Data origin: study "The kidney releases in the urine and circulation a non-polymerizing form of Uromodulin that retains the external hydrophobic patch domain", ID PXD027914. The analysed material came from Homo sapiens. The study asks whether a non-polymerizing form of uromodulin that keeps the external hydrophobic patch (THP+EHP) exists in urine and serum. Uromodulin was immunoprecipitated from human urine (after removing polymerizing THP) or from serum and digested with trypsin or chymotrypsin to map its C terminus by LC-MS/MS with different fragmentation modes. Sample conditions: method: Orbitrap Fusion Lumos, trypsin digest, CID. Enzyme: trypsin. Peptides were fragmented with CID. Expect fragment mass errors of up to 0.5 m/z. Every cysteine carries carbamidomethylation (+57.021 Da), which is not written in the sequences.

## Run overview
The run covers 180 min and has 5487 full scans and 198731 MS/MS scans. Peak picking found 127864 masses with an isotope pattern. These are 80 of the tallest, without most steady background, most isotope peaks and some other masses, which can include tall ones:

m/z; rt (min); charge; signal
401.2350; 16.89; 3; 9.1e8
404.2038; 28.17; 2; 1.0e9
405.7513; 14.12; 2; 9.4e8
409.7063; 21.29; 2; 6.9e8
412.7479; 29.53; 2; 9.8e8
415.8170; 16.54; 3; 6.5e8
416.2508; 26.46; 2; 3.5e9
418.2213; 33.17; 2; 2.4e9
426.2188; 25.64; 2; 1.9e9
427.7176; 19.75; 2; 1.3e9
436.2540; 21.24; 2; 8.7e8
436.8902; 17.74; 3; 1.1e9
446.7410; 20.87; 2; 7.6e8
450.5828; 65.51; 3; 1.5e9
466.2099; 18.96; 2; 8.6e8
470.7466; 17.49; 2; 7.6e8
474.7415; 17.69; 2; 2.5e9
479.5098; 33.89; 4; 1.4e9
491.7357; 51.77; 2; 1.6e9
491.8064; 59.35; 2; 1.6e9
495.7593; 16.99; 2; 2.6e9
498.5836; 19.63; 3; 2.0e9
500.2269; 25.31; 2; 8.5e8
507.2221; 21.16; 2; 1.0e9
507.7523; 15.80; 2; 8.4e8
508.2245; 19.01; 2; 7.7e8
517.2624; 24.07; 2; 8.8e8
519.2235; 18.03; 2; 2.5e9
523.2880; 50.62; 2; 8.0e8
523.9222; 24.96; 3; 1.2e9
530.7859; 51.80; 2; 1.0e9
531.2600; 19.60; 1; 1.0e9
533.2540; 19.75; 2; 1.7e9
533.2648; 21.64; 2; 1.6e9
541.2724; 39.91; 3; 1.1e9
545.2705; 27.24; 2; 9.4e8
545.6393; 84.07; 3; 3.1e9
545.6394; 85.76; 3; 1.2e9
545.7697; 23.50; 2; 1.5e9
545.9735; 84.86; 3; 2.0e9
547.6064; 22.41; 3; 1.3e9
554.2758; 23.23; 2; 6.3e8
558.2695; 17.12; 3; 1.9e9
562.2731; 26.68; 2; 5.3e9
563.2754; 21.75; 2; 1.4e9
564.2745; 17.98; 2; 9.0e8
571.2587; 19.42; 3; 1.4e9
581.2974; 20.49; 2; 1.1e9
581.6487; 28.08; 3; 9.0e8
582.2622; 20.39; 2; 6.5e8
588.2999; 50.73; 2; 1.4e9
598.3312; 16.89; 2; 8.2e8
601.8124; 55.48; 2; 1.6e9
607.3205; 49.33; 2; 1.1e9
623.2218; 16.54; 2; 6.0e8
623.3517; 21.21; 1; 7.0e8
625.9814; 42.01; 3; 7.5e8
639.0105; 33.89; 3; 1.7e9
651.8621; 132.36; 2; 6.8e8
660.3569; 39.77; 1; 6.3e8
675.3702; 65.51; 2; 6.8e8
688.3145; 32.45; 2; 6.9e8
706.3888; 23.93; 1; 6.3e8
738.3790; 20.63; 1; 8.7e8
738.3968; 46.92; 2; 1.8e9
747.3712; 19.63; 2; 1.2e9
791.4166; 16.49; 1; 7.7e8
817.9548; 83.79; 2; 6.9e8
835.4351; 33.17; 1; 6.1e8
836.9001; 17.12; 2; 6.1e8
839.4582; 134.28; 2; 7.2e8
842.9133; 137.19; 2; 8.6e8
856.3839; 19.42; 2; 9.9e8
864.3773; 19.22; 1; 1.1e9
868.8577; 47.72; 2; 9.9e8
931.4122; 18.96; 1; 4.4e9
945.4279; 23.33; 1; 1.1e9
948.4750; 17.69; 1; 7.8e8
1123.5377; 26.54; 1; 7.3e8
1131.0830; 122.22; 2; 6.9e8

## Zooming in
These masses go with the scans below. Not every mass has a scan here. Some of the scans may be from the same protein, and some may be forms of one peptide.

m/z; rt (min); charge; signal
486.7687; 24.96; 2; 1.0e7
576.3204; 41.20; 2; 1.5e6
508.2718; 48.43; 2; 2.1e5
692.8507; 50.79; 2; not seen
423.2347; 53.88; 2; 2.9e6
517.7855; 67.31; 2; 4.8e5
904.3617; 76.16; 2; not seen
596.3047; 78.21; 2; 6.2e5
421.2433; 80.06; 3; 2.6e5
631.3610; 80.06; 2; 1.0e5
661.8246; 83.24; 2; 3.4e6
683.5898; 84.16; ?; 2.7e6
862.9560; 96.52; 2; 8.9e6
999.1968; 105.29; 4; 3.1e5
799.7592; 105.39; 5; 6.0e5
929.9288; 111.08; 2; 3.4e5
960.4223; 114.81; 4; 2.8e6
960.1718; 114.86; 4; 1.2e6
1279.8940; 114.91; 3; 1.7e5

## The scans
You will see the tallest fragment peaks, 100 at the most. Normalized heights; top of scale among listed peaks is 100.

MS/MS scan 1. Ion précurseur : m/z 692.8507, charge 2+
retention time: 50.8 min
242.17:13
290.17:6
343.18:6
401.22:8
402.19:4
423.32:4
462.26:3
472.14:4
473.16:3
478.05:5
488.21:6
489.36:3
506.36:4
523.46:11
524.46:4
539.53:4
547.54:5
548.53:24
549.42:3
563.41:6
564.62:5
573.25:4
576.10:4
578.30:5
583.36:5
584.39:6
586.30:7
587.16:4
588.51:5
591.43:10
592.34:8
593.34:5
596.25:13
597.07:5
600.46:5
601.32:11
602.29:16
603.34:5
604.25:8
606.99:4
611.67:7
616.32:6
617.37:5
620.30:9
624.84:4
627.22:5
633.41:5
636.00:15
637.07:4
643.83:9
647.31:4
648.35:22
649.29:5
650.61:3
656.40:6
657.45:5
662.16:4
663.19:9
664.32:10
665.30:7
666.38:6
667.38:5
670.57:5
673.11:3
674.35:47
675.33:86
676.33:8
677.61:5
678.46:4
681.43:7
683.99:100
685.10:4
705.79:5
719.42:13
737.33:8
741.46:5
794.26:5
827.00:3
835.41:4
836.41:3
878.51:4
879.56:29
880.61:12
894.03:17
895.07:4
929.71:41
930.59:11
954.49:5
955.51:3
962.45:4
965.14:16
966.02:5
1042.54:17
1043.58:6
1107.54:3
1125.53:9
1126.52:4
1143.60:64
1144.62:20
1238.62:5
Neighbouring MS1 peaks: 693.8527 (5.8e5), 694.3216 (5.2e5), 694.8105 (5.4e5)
Candidate: IQTYCAGPAYLK
Est. probability: 99%
From: Carboxypeptidase N subunit 2 (CPN2, P22792)
Identified fragments: 683.99 p-H2O++ | 1143.60 y10+ | 879.56 y8+ | 648.35 y6+ or b5-H2O+ | 1144.62 y10+ iso1 | 1042.54 y9+ | 242.17 b2+ | 719.42 y7+ | 880.61 y8+ iso1 | 591.43 y5+ | 1125.53 b10+ | 737.33 b6+ | 488.21 b4-H2O+ | 1043.58 y9+ iso1 | 343.18 b3+ | 1238.62 b11+ | 506.36 b4+ | 423.32 y3+ | 962.45 b9+ | 1107.54 b10-H2O+

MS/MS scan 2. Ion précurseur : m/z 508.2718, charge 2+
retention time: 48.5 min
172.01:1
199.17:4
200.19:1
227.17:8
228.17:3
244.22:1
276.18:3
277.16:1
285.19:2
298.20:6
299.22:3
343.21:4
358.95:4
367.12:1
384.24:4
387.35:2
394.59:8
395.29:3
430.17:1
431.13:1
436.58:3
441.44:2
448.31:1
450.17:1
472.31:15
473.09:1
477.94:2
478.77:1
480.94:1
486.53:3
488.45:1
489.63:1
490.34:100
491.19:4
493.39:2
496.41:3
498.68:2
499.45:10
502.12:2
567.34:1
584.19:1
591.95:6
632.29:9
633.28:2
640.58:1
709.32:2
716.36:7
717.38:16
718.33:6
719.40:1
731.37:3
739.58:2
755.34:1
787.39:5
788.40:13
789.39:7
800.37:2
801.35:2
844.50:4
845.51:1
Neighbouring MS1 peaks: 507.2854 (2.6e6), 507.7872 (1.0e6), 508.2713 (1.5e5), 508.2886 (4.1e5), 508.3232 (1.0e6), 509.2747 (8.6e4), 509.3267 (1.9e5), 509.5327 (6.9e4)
Candidate: [Carbamyl]-QLVCPVTR
Est. probability: 90%
From: Carboxypeptidase N subunit 2 (CPN2, P22792)
Identified fragments: 472.31 y4+ | 499.45 p-H2O++ | 632.29 y5+ | 384.24 b3+ | 844.50 y7+ | 731.37 y6+ | 276.18 y2+ | 285.19 b2+ | 633.28 y5+ iso1 | 845.51 y7+ iso1

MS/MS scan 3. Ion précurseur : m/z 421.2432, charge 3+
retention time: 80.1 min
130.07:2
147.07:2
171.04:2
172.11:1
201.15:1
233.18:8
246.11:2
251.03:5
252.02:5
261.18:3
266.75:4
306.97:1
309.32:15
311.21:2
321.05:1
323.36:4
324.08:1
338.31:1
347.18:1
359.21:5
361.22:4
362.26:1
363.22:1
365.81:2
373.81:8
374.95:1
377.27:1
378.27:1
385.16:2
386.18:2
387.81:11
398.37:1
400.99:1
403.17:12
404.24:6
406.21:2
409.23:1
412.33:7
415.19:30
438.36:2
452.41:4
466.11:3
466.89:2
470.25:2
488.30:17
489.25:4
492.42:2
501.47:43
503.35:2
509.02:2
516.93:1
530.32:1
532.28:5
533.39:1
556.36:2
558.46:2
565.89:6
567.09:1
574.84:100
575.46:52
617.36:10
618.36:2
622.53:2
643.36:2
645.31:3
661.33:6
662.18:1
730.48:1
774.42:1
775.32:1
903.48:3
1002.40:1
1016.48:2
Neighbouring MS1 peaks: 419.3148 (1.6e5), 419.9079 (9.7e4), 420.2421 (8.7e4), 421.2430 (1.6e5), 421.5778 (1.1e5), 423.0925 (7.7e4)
Candidate: IFRDLEELVK
Est. probability: 99%
From: Carboxypeptidase N subunit 2 (CPN2, P22792)
Identified fragments: 574.84 y9++ | 501.47 y8++ | 415.19 p-H2O+++ | 488.30 y4+ | 309.32 y5++ | 387.81 b6++ | 617.36 y5+ | 233.18 a2+ | 565.89 y9-H2O++ | 359.21 y3+ | 532.28 b4+ | 452.41 b7++ | 489.25 y4+ iso1 | 266.75 b4++ | 323.36 b5++ | 645.31 b5+ | 261.18 b2+ | 903.48 b7+ | 147.07 y1+ | 365.81 y6++ | 509.02 b8++ | 492.42 y8-H2O++ | 558.46 b9++ | 618.36 y5+ iso1 | 533.39 b4+ iso1

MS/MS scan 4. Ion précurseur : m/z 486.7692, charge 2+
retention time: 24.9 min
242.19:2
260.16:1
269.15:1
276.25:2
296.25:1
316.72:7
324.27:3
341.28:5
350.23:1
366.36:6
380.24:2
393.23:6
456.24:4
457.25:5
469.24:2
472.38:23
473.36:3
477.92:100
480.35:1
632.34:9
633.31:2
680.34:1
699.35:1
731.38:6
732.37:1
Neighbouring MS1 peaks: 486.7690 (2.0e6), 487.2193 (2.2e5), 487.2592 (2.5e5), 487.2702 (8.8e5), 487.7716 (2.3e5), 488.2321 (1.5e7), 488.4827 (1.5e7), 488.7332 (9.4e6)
Relative to scan 2, the neutral mass is about 43.01 Da lighter. Shared peaks include that scan's y2+, y4+, y5+ and y6+. Shifted by that mass: that scan's b2+ to 242.19, b3+ to 341.28.
Candidate: QLVCPVTR
Est. probability: 98%
From: Carboxypeptidase N subunit 2 (CPN2, P22792)
Identified fragments: 477.92 p-H2O++ | 472.38 y4+ | 632.34 y5+ | 316.72 y5++ | 731.38 y6+ | 366.36 y6++ | 341.28 b3+ | 324.27 b3-NH3+ | 276.25 y2+ | 633.31 y5+ iso1 | 242.19 b2+ | 732.37 y6+ iso1

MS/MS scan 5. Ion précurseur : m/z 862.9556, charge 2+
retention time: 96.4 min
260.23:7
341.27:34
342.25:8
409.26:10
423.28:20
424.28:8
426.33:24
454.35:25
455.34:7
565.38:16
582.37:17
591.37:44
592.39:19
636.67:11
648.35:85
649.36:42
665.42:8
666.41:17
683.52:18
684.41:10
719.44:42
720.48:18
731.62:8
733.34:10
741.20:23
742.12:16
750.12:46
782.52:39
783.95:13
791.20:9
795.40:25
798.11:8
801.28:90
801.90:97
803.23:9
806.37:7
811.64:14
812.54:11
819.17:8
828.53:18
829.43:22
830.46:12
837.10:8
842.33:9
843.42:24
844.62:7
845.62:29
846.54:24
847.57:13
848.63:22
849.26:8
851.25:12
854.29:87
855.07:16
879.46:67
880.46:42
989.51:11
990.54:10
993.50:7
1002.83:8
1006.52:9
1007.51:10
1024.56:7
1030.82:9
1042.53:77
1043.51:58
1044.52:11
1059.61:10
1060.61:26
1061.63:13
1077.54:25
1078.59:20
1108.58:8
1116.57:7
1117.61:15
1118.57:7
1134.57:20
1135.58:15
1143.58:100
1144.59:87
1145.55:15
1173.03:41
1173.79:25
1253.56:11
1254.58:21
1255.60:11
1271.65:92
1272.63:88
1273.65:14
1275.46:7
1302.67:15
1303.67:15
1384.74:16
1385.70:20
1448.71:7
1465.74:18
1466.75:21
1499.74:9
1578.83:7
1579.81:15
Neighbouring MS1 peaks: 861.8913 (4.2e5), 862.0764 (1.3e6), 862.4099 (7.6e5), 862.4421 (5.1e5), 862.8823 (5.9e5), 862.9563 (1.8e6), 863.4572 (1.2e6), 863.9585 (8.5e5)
Against scan 1, this peptide measures about 340.21 Da heavier. Recurring here: that scan's y3+, y5+, y7+, y8+, y9+ and y10+. Moved by the same mass: scan 1's b2+ to 582.37 (b5+ here), b3+ to 683.52 (b6+ here), b6+ to 1077.54 (b9+ here), b9+ to 1302.67 (b12+ here), b10+ to 1465.74 (b13+ here).
Candidate: LLNIQTYCAGPAYLK
Est. probability: 99%
From: Carboxypeptidase N subunit 2 (CPN2, P22792)
Identified fragments: 1143.58 y10+ | 1271.65 y11+ | 1272.63 y11+ iso1 | 854.29 p-H2O++ | 1144.59 y10+ iso1 | 648.35 y6+ | 1042.53 y9+ | 879.46 y8+ | 1043.51 y9+ iso1 | 750.12 y13++ | 591.37 y5+ | 649.36 y6+ iso1 | 719.44 y7+ | 880.46 y8+ iso1 | 341.27 b3+ | 1060.61 b9-NH3+ | 1077.54 b9+ | 454.35 b4+ | 426.33 a4+ | 829.43 b7-NH3+ | 1254.58 y11-NH3+ | 1134.57 b10+ | 423.28 y3+ | 1078.59 b9+ iso1 | 592.39 y5+ iso1 | 720.48 y7+ iso1 | 828.53 b7-H2O+ | 1465.74 b13+ | 683.52 b6+ | 582.37 b5+ | 666.41 b6-NH3+ | 565.38 b5-NH3+ | 1384.74 y12+ | 1302.67 b12+ | 1117.61 b10-NH3+ | 1303.67 b12+ iso1 | 1135.58 b10+ iso1 | 1061.63 b9-NH3+ iso1 | 830.46 b7-NH3+ iso1 | 1255.60 y11-NH3+ iso1 | 989.51 b8-NH3+ | 1059.61 b9-H2O+ | 684.41 b6+ iso1 | 1006.52 b8+ | 665.42 b6-H2O+ | 424.28 y3+ iso1 | 1118.57 b10-NH3+ iso1 | 806.37 y14++ | 1578.83 b14+ | 1448.71 b13-NH3+ | 455.34 b4+ iso1 | 260.23 y2+ | 1116.57 b10-H2O+ | 1024.56 y9-H2O+

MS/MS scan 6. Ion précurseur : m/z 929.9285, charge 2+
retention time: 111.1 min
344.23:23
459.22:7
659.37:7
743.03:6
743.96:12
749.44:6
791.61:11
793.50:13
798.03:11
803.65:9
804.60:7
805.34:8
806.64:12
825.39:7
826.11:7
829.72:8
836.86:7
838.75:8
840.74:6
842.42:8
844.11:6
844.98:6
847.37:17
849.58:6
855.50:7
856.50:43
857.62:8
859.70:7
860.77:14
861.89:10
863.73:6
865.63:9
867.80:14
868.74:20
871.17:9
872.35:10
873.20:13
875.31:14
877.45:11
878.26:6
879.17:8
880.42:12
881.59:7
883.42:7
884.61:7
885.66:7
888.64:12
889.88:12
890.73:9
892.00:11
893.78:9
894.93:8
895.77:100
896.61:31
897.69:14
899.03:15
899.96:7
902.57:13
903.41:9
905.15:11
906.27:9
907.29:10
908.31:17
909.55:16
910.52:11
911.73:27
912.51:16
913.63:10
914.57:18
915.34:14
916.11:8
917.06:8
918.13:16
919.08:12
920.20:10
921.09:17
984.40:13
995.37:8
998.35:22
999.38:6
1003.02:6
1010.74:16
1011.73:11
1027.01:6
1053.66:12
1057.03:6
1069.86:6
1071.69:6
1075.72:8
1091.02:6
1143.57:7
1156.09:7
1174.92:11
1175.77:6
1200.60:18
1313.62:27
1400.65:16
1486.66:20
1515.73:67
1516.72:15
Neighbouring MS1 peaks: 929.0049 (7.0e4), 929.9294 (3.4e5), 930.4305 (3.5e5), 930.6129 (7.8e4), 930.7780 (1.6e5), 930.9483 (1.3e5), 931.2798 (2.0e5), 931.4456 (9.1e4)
Candidate: SWVPHTFESELSDPVE
Est. probability: 99%
From: Alpha-1B-glycoprotein (A1BG, P04217)
Identified fragments: 1515.73 b13+ | 856.50 b15++ | 1313.62 b11+ | 344.23 y3+ | 1486.66 y13+ | 1200.60 b10+ | 921.09 p-H2O++ | 1400.65 b12+ | 1516.72 b13+ iso1 | 875.31 y8+ | 793.50 y14++ | 984.40 b8+ | 743.96 y13++ | 855.50 b7+ | 659.37 y6+ | 459.22 y4+

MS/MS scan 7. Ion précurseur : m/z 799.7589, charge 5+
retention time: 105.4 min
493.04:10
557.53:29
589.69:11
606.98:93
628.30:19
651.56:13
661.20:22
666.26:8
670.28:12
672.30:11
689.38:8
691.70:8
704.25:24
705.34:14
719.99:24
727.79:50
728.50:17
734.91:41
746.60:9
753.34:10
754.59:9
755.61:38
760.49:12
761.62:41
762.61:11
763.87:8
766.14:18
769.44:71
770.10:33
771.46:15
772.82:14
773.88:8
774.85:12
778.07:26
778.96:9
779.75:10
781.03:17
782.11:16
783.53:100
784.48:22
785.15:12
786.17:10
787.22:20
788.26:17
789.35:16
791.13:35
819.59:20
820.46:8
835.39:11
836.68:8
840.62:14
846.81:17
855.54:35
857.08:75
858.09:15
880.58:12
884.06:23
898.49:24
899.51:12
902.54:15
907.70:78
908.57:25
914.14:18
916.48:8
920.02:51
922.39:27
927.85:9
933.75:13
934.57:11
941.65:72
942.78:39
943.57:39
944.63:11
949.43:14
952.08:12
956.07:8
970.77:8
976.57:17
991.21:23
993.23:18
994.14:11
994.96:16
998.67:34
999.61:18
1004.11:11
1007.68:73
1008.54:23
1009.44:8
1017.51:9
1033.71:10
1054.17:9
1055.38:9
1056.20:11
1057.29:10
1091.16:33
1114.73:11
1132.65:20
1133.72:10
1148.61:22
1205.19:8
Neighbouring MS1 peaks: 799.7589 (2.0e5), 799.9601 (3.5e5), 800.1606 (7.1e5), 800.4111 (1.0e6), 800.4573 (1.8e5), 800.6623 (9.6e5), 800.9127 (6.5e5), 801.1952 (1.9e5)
Candidate: REGDHEFLEVPEAQEDVEATFPVHQPGN[Deamidated]YSCSYR via the M+1 peak
Est. probability: 90%
From: Alpha-1B-glycoprotein (A1BG, P04217)
Identified fragments: 783.53 y13++ | 606.98 b10++ | 857.08 y14++ | 1007.68 y17++ | 941.65 b16++ | 727.79 b19+++ | 734.91 y12++ | 761.62 b20+++ | 755.61 b13++ | 1091.16 b19++ or y28+++ | 719.99 b12++ | 991.21 b17++ | 884.06 b15++ | 819.59 b14++ | 1114.73 y19++ | 835.39 y6+ | 672.30 y5+

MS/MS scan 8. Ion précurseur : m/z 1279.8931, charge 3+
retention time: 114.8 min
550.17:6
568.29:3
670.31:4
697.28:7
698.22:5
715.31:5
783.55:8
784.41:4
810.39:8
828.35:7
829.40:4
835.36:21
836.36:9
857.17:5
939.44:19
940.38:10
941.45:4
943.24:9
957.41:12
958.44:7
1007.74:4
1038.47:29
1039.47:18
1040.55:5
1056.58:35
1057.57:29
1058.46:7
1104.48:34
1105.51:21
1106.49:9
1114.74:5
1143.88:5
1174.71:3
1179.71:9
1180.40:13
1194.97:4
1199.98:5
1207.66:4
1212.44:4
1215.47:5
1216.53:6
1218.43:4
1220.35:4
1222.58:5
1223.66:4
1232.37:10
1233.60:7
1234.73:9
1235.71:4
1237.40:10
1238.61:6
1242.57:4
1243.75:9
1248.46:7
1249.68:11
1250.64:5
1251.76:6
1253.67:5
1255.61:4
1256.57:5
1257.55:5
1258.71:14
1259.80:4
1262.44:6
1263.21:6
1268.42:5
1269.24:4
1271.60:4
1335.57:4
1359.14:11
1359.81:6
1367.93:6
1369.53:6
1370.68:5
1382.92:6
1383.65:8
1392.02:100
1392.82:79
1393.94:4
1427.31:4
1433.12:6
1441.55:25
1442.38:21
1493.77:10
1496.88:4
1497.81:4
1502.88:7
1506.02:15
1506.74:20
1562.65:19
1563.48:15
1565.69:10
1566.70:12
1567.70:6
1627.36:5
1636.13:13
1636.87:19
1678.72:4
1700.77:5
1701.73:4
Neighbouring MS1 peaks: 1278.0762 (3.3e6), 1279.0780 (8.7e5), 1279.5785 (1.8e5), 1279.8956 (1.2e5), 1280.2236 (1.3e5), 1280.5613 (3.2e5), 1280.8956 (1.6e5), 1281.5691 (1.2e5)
Candidate: EGDHEFLEVPEAQEDVEATFPVHQPGN[Deamidated]YSCSYR
Est. probability: 90%
From: Alpha-1B-glycoprotein (A1BG, P04217)
Identified fragments: 1392.02 y24++ | 1056.58 b9+ or b28+++ | 1104.48 y9+ | 1038.47 b9-H2O+ | 1441.55 y25++ | 1105.51 y9+ iso1 | 835.36 y6+ | 939.44 b8-H2O+ | 1562.65 y27++ | 1039.47 b9-H2O+ iso1 | 1506.02 y26++ | 1636.13 y28++ | 957.41 b8+ | 1566.70 y13+ iso1 | 1565.69 y13+ | 940.38 b8-H2O+ iso1 | 1232.37 y10+ | 836.36 y6+ iso1 | 943.24 y16++ | 783.55 y13++ | 810.39 b7-H2O+ | 958.44 b8+ iso1 | 697.28 b6-H2O+ | 828.35 b7+ | 550.17 b5-H2O+ | 1369.53 y11+ | 1370.68 y11+ iso1 | 1215.47 y10-NH3+ | 715.31 b6+ | 829.40 b7+ iso1 | 1335.57 b12-H2O+

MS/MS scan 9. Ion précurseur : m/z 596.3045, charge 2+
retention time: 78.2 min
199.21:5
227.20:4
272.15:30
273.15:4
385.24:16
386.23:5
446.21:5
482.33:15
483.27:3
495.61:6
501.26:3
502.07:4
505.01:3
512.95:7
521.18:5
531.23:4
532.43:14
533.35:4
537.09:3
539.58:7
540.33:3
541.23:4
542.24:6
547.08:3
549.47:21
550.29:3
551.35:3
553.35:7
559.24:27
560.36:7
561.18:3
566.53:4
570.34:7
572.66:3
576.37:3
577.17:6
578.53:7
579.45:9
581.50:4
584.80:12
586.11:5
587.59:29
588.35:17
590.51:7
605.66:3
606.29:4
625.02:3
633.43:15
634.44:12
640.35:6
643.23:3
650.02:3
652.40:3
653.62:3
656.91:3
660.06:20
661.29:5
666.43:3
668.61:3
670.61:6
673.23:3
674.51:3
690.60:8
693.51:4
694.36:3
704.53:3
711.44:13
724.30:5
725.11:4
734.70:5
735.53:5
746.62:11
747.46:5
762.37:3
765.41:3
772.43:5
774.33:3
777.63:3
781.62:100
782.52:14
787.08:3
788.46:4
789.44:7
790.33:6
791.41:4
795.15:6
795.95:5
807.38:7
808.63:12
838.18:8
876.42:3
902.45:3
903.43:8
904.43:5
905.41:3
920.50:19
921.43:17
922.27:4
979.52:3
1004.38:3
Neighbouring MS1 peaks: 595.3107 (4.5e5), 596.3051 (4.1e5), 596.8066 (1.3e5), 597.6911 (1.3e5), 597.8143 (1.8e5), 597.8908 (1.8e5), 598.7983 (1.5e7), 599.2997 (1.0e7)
Candidate: DSNELTFIPR
Est. probability: 99%
From: Immunoglobulin superfamily containing leucine-rich repeat protein (ISLR, O14498)
Identified fragments: 272.15 y2+ | 587.59 p-H2O++ | 559.24 b5+ | 920.50 b8+ | 385.24 y3+ | 633.43 y5+ | 532.43 y4+ | 746.62 y6+ | 903.43 b8-NH3+ | 807.38 b7+ | 789.44 b7-H2O+ | 560.36 b5+ iso1 | 542.24 b5-NH3+ | 747.46 y6+ iso1 | 446.21 b4+ | 904.43 b8-NH3+ iso1 | 386.23 y3+ iso1 | 533.35 y4+ iso1 | 541.23 b5-H2O+ | 902.45 b8-H2O+

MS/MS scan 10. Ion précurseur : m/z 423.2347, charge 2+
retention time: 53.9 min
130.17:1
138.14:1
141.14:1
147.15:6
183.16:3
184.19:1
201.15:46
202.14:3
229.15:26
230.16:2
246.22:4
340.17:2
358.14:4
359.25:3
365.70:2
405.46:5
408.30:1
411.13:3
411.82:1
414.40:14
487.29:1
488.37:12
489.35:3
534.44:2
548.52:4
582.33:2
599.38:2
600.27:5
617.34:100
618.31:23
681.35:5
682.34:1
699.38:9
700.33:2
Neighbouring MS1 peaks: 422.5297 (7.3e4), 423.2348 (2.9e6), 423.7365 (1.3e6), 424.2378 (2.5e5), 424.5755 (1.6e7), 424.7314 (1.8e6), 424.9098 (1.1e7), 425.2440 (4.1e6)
Against scan 3, this peptide measures about 416.25 Da lighter. Recurring here: scan 3's y1+, y3+, y4+, y5+ and y6++. Moved by the same mass: scan 3's b5+ to 229.15 (b2+ here).
Candidate: DLEELVK
Est. probability: 98%
From: Carboxypeptidase N subunit 2 (CPN2, P22792) (or a close relative)
Identified fragments: 617.34 y5+ | 201.15 a2+ | 229.15 b2+ | 618.31 y5+ iso1 | 414.40 p-H2O++ | 488.37 y4+ | 699.38 b6+ | 147.15 y1+ | 681.35 b6-H2O+ | 600.27 b5+ | 246.22 y2+ | 358.14 b3+ | 489.35 y4+ iso1 | 359.25 y3+ | 365.70 y6++ | 700.33 b6+ iso1 | 582.33 b5-H2O+ | 682.34 b6-H2O+ iso1

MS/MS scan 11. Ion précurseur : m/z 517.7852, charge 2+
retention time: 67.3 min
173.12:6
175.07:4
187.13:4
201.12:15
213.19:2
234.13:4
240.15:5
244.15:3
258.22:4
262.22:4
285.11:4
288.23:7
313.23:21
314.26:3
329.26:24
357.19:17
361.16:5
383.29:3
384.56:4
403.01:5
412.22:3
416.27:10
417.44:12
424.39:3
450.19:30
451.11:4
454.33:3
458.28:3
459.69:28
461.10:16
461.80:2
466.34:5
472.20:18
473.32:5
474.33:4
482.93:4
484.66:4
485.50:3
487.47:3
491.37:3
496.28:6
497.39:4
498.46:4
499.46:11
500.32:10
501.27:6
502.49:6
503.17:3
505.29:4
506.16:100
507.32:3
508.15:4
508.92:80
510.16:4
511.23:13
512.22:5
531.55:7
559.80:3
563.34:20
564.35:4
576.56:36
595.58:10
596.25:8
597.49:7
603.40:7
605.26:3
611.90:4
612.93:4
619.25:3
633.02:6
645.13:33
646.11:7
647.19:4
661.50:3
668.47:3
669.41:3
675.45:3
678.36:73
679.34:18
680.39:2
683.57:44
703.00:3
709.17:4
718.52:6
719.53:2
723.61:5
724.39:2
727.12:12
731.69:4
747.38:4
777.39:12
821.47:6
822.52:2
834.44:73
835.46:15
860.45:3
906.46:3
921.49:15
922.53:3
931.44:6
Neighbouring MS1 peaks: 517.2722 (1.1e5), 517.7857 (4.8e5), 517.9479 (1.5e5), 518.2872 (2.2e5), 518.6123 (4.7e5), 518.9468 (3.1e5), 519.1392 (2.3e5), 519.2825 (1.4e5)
Candidate: LSGVDFQLR
Est. probability: 99%
From: Alpha-1B-glycoprotein (A1BG, P04217)
Identified fragments: 508.92 p-H2O++ | 678.36 y5+ | 834.44 y7+ | 329.26 a4+ | 563.34 y4+ | 679.34 y5+ iso1 | 472.20 b5+ | 357.19 b4+ | 835.46 y7+ iso1 | 921.49 y8+ | 201.12 b2+ | 777.39 y6+ | 416.27 y3+ | 288.23 y2+ | 173.12 a2+ | 473.32 b5+ iso1 | 240.15 b3-H2O+ | 564.35 y4+ iso1 | 175.07 y1+ | 258.22 b3+ | 747.38 b7+ | 922.53 y8+ iso1 | 860.45 b8+ | 619.25 b6+

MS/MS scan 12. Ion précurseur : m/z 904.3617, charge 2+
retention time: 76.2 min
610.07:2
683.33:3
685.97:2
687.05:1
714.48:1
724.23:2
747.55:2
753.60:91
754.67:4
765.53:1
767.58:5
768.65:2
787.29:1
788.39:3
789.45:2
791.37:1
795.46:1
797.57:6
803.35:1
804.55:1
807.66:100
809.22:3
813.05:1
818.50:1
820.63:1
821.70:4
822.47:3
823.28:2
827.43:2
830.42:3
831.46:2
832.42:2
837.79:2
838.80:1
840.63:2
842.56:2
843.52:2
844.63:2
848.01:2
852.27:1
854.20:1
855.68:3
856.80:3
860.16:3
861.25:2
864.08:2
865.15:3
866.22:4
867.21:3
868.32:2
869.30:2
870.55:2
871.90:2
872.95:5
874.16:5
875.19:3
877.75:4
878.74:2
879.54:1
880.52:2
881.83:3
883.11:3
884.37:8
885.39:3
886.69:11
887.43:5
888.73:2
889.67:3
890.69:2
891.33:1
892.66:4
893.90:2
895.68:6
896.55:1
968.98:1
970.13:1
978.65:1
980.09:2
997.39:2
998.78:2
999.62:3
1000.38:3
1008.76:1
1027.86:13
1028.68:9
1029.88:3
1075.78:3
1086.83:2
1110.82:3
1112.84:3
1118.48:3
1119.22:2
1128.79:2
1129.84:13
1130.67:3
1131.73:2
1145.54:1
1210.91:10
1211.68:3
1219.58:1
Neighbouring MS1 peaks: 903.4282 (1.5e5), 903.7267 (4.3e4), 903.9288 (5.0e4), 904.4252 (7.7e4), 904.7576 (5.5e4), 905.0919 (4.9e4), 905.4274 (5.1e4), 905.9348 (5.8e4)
Candidate: DVFSGSDTDPDM[Oxidation]AFCK
Est. probability: 30%
From: Multifunctional procollagen lysine hydroxylase and glycosyltransferase LH3 (PLOD3, O60568), if the peptide is right
Identified fragments: 884.37 y7+ | 885.39 y7+ iso1 | 1118.48 b11-H2O+ | 809.22 b8+

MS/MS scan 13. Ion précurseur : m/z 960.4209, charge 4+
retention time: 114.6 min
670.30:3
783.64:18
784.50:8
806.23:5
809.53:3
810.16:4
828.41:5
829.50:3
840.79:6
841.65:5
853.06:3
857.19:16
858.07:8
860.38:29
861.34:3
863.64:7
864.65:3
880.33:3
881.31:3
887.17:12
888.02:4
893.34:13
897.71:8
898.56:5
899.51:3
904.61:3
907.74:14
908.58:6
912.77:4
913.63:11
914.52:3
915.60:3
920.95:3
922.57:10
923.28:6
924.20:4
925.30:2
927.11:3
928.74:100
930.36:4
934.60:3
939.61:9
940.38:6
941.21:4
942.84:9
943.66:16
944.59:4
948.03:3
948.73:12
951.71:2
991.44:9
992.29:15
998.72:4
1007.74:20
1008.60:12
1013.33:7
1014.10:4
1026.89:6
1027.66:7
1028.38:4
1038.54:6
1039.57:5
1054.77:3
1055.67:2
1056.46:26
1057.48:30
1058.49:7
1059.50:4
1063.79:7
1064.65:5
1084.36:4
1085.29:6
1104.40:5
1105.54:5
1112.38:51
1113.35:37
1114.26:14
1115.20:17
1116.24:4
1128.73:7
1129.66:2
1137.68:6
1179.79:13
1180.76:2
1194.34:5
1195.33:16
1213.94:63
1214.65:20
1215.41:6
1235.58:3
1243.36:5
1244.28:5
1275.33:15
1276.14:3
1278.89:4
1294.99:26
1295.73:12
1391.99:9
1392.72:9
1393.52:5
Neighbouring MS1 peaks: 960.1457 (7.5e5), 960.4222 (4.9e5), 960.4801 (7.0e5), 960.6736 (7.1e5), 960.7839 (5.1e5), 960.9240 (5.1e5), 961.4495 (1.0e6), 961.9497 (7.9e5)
Candidate: EGDHEFLEVPEAQEDVEATFPVHQ[Deamidated]PGN[Deamidated]YSCSYR
Est. probability: 25%
Runners-up: EGDHEFLEVPEAQEDVEATFPVHQPGN[Deamidated]YSCSYR via the M+1 peak, probability 20%; EGDHEFLEVPEAQ[Deamidated]EDVEATFPVHQPGN[Deamidated]YSCSYR, probability 15%
From: Alpha-1B-glycoprotein (A1BG, P04217), if the peptide is right
Identified fragments (best match): 928.74 y24+++ | 1057.48 y18++ | 1056.46 b9+ | 1115.20 y19++ | 943.66 y16++ | 1179.79 y20++ | 1391.99 y24++ | 1104.40 y9+ | 828.41 b7+ | 1105.54 y9+ iso1 | 829.50 b7+ iso1

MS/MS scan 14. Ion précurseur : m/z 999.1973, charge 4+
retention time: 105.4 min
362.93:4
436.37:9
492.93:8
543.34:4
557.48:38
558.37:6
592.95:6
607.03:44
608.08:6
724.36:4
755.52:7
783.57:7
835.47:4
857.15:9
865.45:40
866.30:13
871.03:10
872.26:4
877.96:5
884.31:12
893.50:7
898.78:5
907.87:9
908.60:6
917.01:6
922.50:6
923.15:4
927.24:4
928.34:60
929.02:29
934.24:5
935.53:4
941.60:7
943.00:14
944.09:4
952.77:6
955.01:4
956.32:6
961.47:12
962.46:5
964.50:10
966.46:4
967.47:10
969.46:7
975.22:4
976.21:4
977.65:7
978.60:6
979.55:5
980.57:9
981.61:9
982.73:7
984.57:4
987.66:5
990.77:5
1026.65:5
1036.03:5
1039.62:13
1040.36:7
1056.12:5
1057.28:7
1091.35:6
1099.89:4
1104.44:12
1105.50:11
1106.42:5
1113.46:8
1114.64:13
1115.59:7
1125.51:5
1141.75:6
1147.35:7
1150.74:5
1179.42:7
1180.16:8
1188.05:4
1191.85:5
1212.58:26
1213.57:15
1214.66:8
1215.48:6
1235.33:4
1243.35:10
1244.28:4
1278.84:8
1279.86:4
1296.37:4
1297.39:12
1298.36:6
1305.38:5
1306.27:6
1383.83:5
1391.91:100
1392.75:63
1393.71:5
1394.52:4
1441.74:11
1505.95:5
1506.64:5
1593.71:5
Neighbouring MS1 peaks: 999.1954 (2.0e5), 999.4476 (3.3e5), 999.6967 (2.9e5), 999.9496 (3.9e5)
Against scan 8, the neutral mass is about 156.10 Da heavier. The peaks in common include scan 8's y6+, y9+, y16++ and y24++. Shifted by that mass: scan 8's b7+ to 984.57 (b8+ here), b8+ to 1113.46 (b9+ here).
Candidate: REGDHEFLEVPEAQEDVEATFPVHQPGN[Deamidated]YSCSYR
Est. probability: 90%
From: Alpha-1B-glycoprotein (A1BG, P04217)
Identified fragments: 1391.91 y24++ | 928.34 y24+++ | 607.03 b10++ | 557.48 b9++ | 1212.58 b10+ | 1213.57 b10+ iso1 | 943.00 y16++ | 1114.64 y19++ | 1104.44 y9+ | 884.31 b15++ | 961.47 y25+++ | 1105.50 y9+ iso1 | 1243.35 y21++ | 964.50 b25+++ | 967.47 b8-NH3+ | 857.15 y14++ | 436.37 b7++ | 907.87 y15++ | 1113.46 b9+ | 1141.75 b20++ | 984.57 b8+ | 724.36 b6+ | 835.47 y6+ | 966.46 b8-H2O+

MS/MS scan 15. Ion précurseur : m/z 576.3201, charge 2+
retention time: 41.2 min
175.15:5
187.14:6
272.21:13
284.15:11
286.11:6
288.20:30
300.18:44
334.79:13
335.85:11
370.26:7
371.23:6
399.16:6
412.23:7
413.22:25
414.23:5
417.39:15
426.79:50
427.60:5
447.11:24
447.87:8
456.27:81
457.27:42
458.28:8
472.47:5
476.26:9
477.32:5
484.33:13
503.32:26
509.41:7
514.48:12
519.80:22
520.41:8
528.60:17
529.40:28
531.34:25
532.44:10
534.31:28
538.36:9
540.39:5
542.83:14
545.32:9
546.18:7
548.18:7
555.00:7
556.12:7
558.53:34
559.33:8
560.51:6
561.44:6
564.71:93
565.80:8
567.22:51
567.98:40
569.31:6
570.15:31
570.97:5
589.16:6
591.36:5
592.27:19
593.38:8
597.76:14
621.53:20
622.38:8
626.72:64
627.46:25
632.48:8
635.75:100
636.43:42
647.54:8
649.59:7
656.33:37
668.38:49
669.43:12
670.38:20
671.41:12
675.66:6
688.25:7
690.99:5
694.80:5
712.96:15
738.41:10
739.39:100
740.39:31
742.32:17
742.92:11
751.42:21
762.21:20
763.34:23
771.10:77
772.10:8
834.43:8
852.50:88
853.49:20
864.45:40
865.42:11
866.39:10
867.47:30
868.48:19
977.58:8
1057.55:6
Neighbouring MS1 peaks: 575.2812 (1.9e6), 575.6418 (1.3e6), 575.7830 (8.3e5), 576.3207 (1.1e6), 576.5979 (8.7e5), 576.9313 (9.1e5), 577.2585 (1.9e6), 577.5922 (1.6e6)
Candidate: LWLAHNEIR
Est. probability: 99%
From: Immunoglobulin superfamily containing leucine-rich repeat protein (ISLR, O14498)
Identified fragments: 739.39 y6+ | 852.50 y7+ | 567.22 p-H2O++ | 426.79 y7++ | 668.38 y5+ | 300.18 b2+ | 864.45 b7+ | 740.39 y6+ iso1 | 288.20 y2+ | 413.22 b3+ | 531.34 y4+ | 519.80 y8++ | 853.49 y7+ iso1 | 417.39 y3+ | 272.21 a2+ | 334.79 y5++ | 484.33 b4+ | 669.43 y5+ iso1 | 865.42 b7+ iso1 | 532.44 y4+ iso1 | 834.43 y7-H2O+ | 977.58 b8+ | 370.26 y6++ | 399.16 y3-H2O+ | 414.23 b3+ iso1 | 175.15 y1+

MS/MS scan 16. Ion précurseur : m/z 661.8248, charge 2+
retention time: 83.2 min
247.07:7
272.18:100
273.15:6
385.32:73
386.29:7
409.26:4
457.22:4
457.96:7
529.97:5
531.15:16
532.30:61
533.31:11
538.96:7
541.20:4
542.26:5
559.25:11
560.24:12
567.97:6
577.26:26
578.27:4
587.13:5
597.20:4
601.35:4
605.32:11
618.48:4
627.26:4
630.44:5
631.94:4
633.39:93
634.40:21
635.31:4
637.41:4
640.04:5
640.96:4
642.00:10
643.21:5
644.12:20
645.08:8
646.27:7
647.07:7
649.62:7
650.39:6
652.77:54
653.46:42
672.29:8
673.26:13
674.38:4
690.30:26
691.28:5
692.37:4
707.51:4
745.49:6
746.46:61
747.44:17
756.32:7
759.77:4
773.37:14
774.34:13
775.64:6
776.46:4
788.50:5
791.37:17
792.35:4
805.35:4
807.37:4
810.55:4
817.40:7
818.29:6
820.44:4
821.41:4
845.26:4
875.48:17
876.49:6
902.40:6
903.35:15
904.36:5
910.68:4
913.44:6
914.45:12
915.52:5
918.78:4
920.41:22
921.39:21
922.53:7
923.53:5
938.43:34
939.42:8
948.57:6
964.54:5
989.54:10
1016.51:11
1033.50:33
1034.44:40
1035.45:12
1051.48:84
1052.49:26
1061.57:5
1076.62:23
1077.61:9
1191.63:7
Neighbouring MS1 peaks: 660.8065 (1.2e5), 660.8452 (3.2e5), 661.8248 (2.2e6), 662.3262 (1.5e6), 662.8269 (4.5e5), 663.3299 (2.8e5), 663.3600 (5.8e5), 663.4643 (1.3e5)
Compared with scan 9, the neutral mass is about 131.04 Da heavier. Recurring here: scan 9's y2+, y3+, y4+, y5+ and y6+. Shifted by that mass: that scan's b4+ to 577.26 (b5+ here), b5+ to 690.30 (b6+ here), b7+ to 938.43 (b8+ here), b8+ to 1051.48 (b9+ here).
Candidate: MDSNELTFIPR
Est. probability: 99%
From: Immunoglobulin superfamily containing leucine-rich repeat protein (ISLR, O14498)
Identified fragments: 272.18 y2+ | 633.39 y5+ | 1051.48 b9+ | 385.32 y3+ | 746.46 y6+ | 532.30 y4+ | 652.77 p-H2O++ | 1034.44 b9-NH3+ | 938.43 b8+ | 1033.50 b9-H2O+ | 577.26 b5+ | 1052.49 b9+ iso1 | 690.30 b6+ | 1076.62 y9+ | 920.41 b8-H2O+ | 634.40 y5+ iso1 | 875.48 y7+ | 747.44 y6+ iso1 | 791.37 b7+ | 773.37 b7-H2O+ | 673.26 b6-NH3+ | 1035.45 b9-NH3+ iso1 | 560.24 b5-NH3+ | 533.31 y4+ iso1 | 559.25 b5-H2O+ | 989.54 y8+ | 1077.61 y9+ iso1 | 939.42 b8+ iso1 | 672.29 b6-H2O+ | 1191.63 y10+ | 247.07 b2+ | 386.29 y3+ iso1 | 876.49 y7+ iso1 | 691.28 b6+ iso1 | 674.38 b6-NH3+ iso1 | 792.35 b7+ iso1 | 578.27 b5+ iso1

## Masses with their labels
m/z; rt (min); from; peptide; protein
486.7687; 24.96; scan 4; QLVCPVTR; CPN2
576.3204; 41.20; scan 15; LWLAHNEIR; ISLR
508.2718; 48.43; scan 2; [Carbamyl]-QLVCPVTR; CPN2
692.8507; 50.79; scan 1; IQTYCAGPAYLK; CPN2
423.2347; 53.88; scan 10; DLEELVK; CPN2 (or a close relative)
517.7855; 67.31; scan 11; LSGVDFQLR; A1BG
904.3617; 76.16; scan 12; DVFSGSDTDPDM[Oxidation]AFCK (only a guess); PLOD3, if the peptide is right
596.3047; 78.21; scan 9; DSNELTFIPR; ISLR
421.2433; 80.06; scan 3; IFRDLEELVK; CPN2
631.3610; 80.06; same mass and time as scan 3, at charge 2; IFRDLEELVK; CPN2
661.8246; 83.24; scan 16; MDSNELTFIPR; ISLR
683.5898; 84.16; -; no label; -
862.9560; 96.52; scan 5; LLNIQTYCAGPAYLK; CPN2
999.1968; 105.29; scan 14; REGDHEFLEVPEAQEDVEATFPVHQPGN[Deamidated]YSCSYR; A1BG
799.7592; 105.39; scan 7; REGDHEFLEVPEAQEDVEATFPVHQPGN[Deamidated]YSCSYR via the M+1 peak; A1BG
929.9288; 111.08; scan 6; SWVPHTFESELSDPVE; A1BG
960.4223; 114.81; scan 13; EGDHEFLEVPEAQEDVEATFPVHQ[Deamidated]PGN[Deamidated]YSCSYR (only a guess); A1BG, if the peptide is right
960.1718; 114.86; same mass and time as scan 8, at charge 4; EGDHEFLEVPEAQEDVEATFPVHQPGN[Deamidated]YSCSYR; A1BG
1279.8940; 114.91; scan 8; EGDHEFLEVPEAQEDVEATFPVHQPGN[Deamidated]YSCSYR; A1BG

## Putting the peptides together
- Scans 1, 2, 3, 4, 5 and 10: 5 peptides of Carboxypeptidase N subunit 2 (CPN2, P22792). These scans cover residues 332-341, 417-431 and 442-449 of its 545 residues. 1 of the peptides could also come from a close relative.
- Scans 6, 7, 8, 11 and 14: 4 peptides of Alpha-1B-glycoprotein (A1BG, P04217). These scans cover residues 152-185, 236-244 and 474-489 of its 495 residues. Scan 13 may belong here too.
- Scans 9, 15 and 16: 3 peptides of Immunoglobulin superfamily containing leucine-rich repeat protein (ISLR, O14498). These scans cover residues 79-87 and 129-139 of its 428 residues.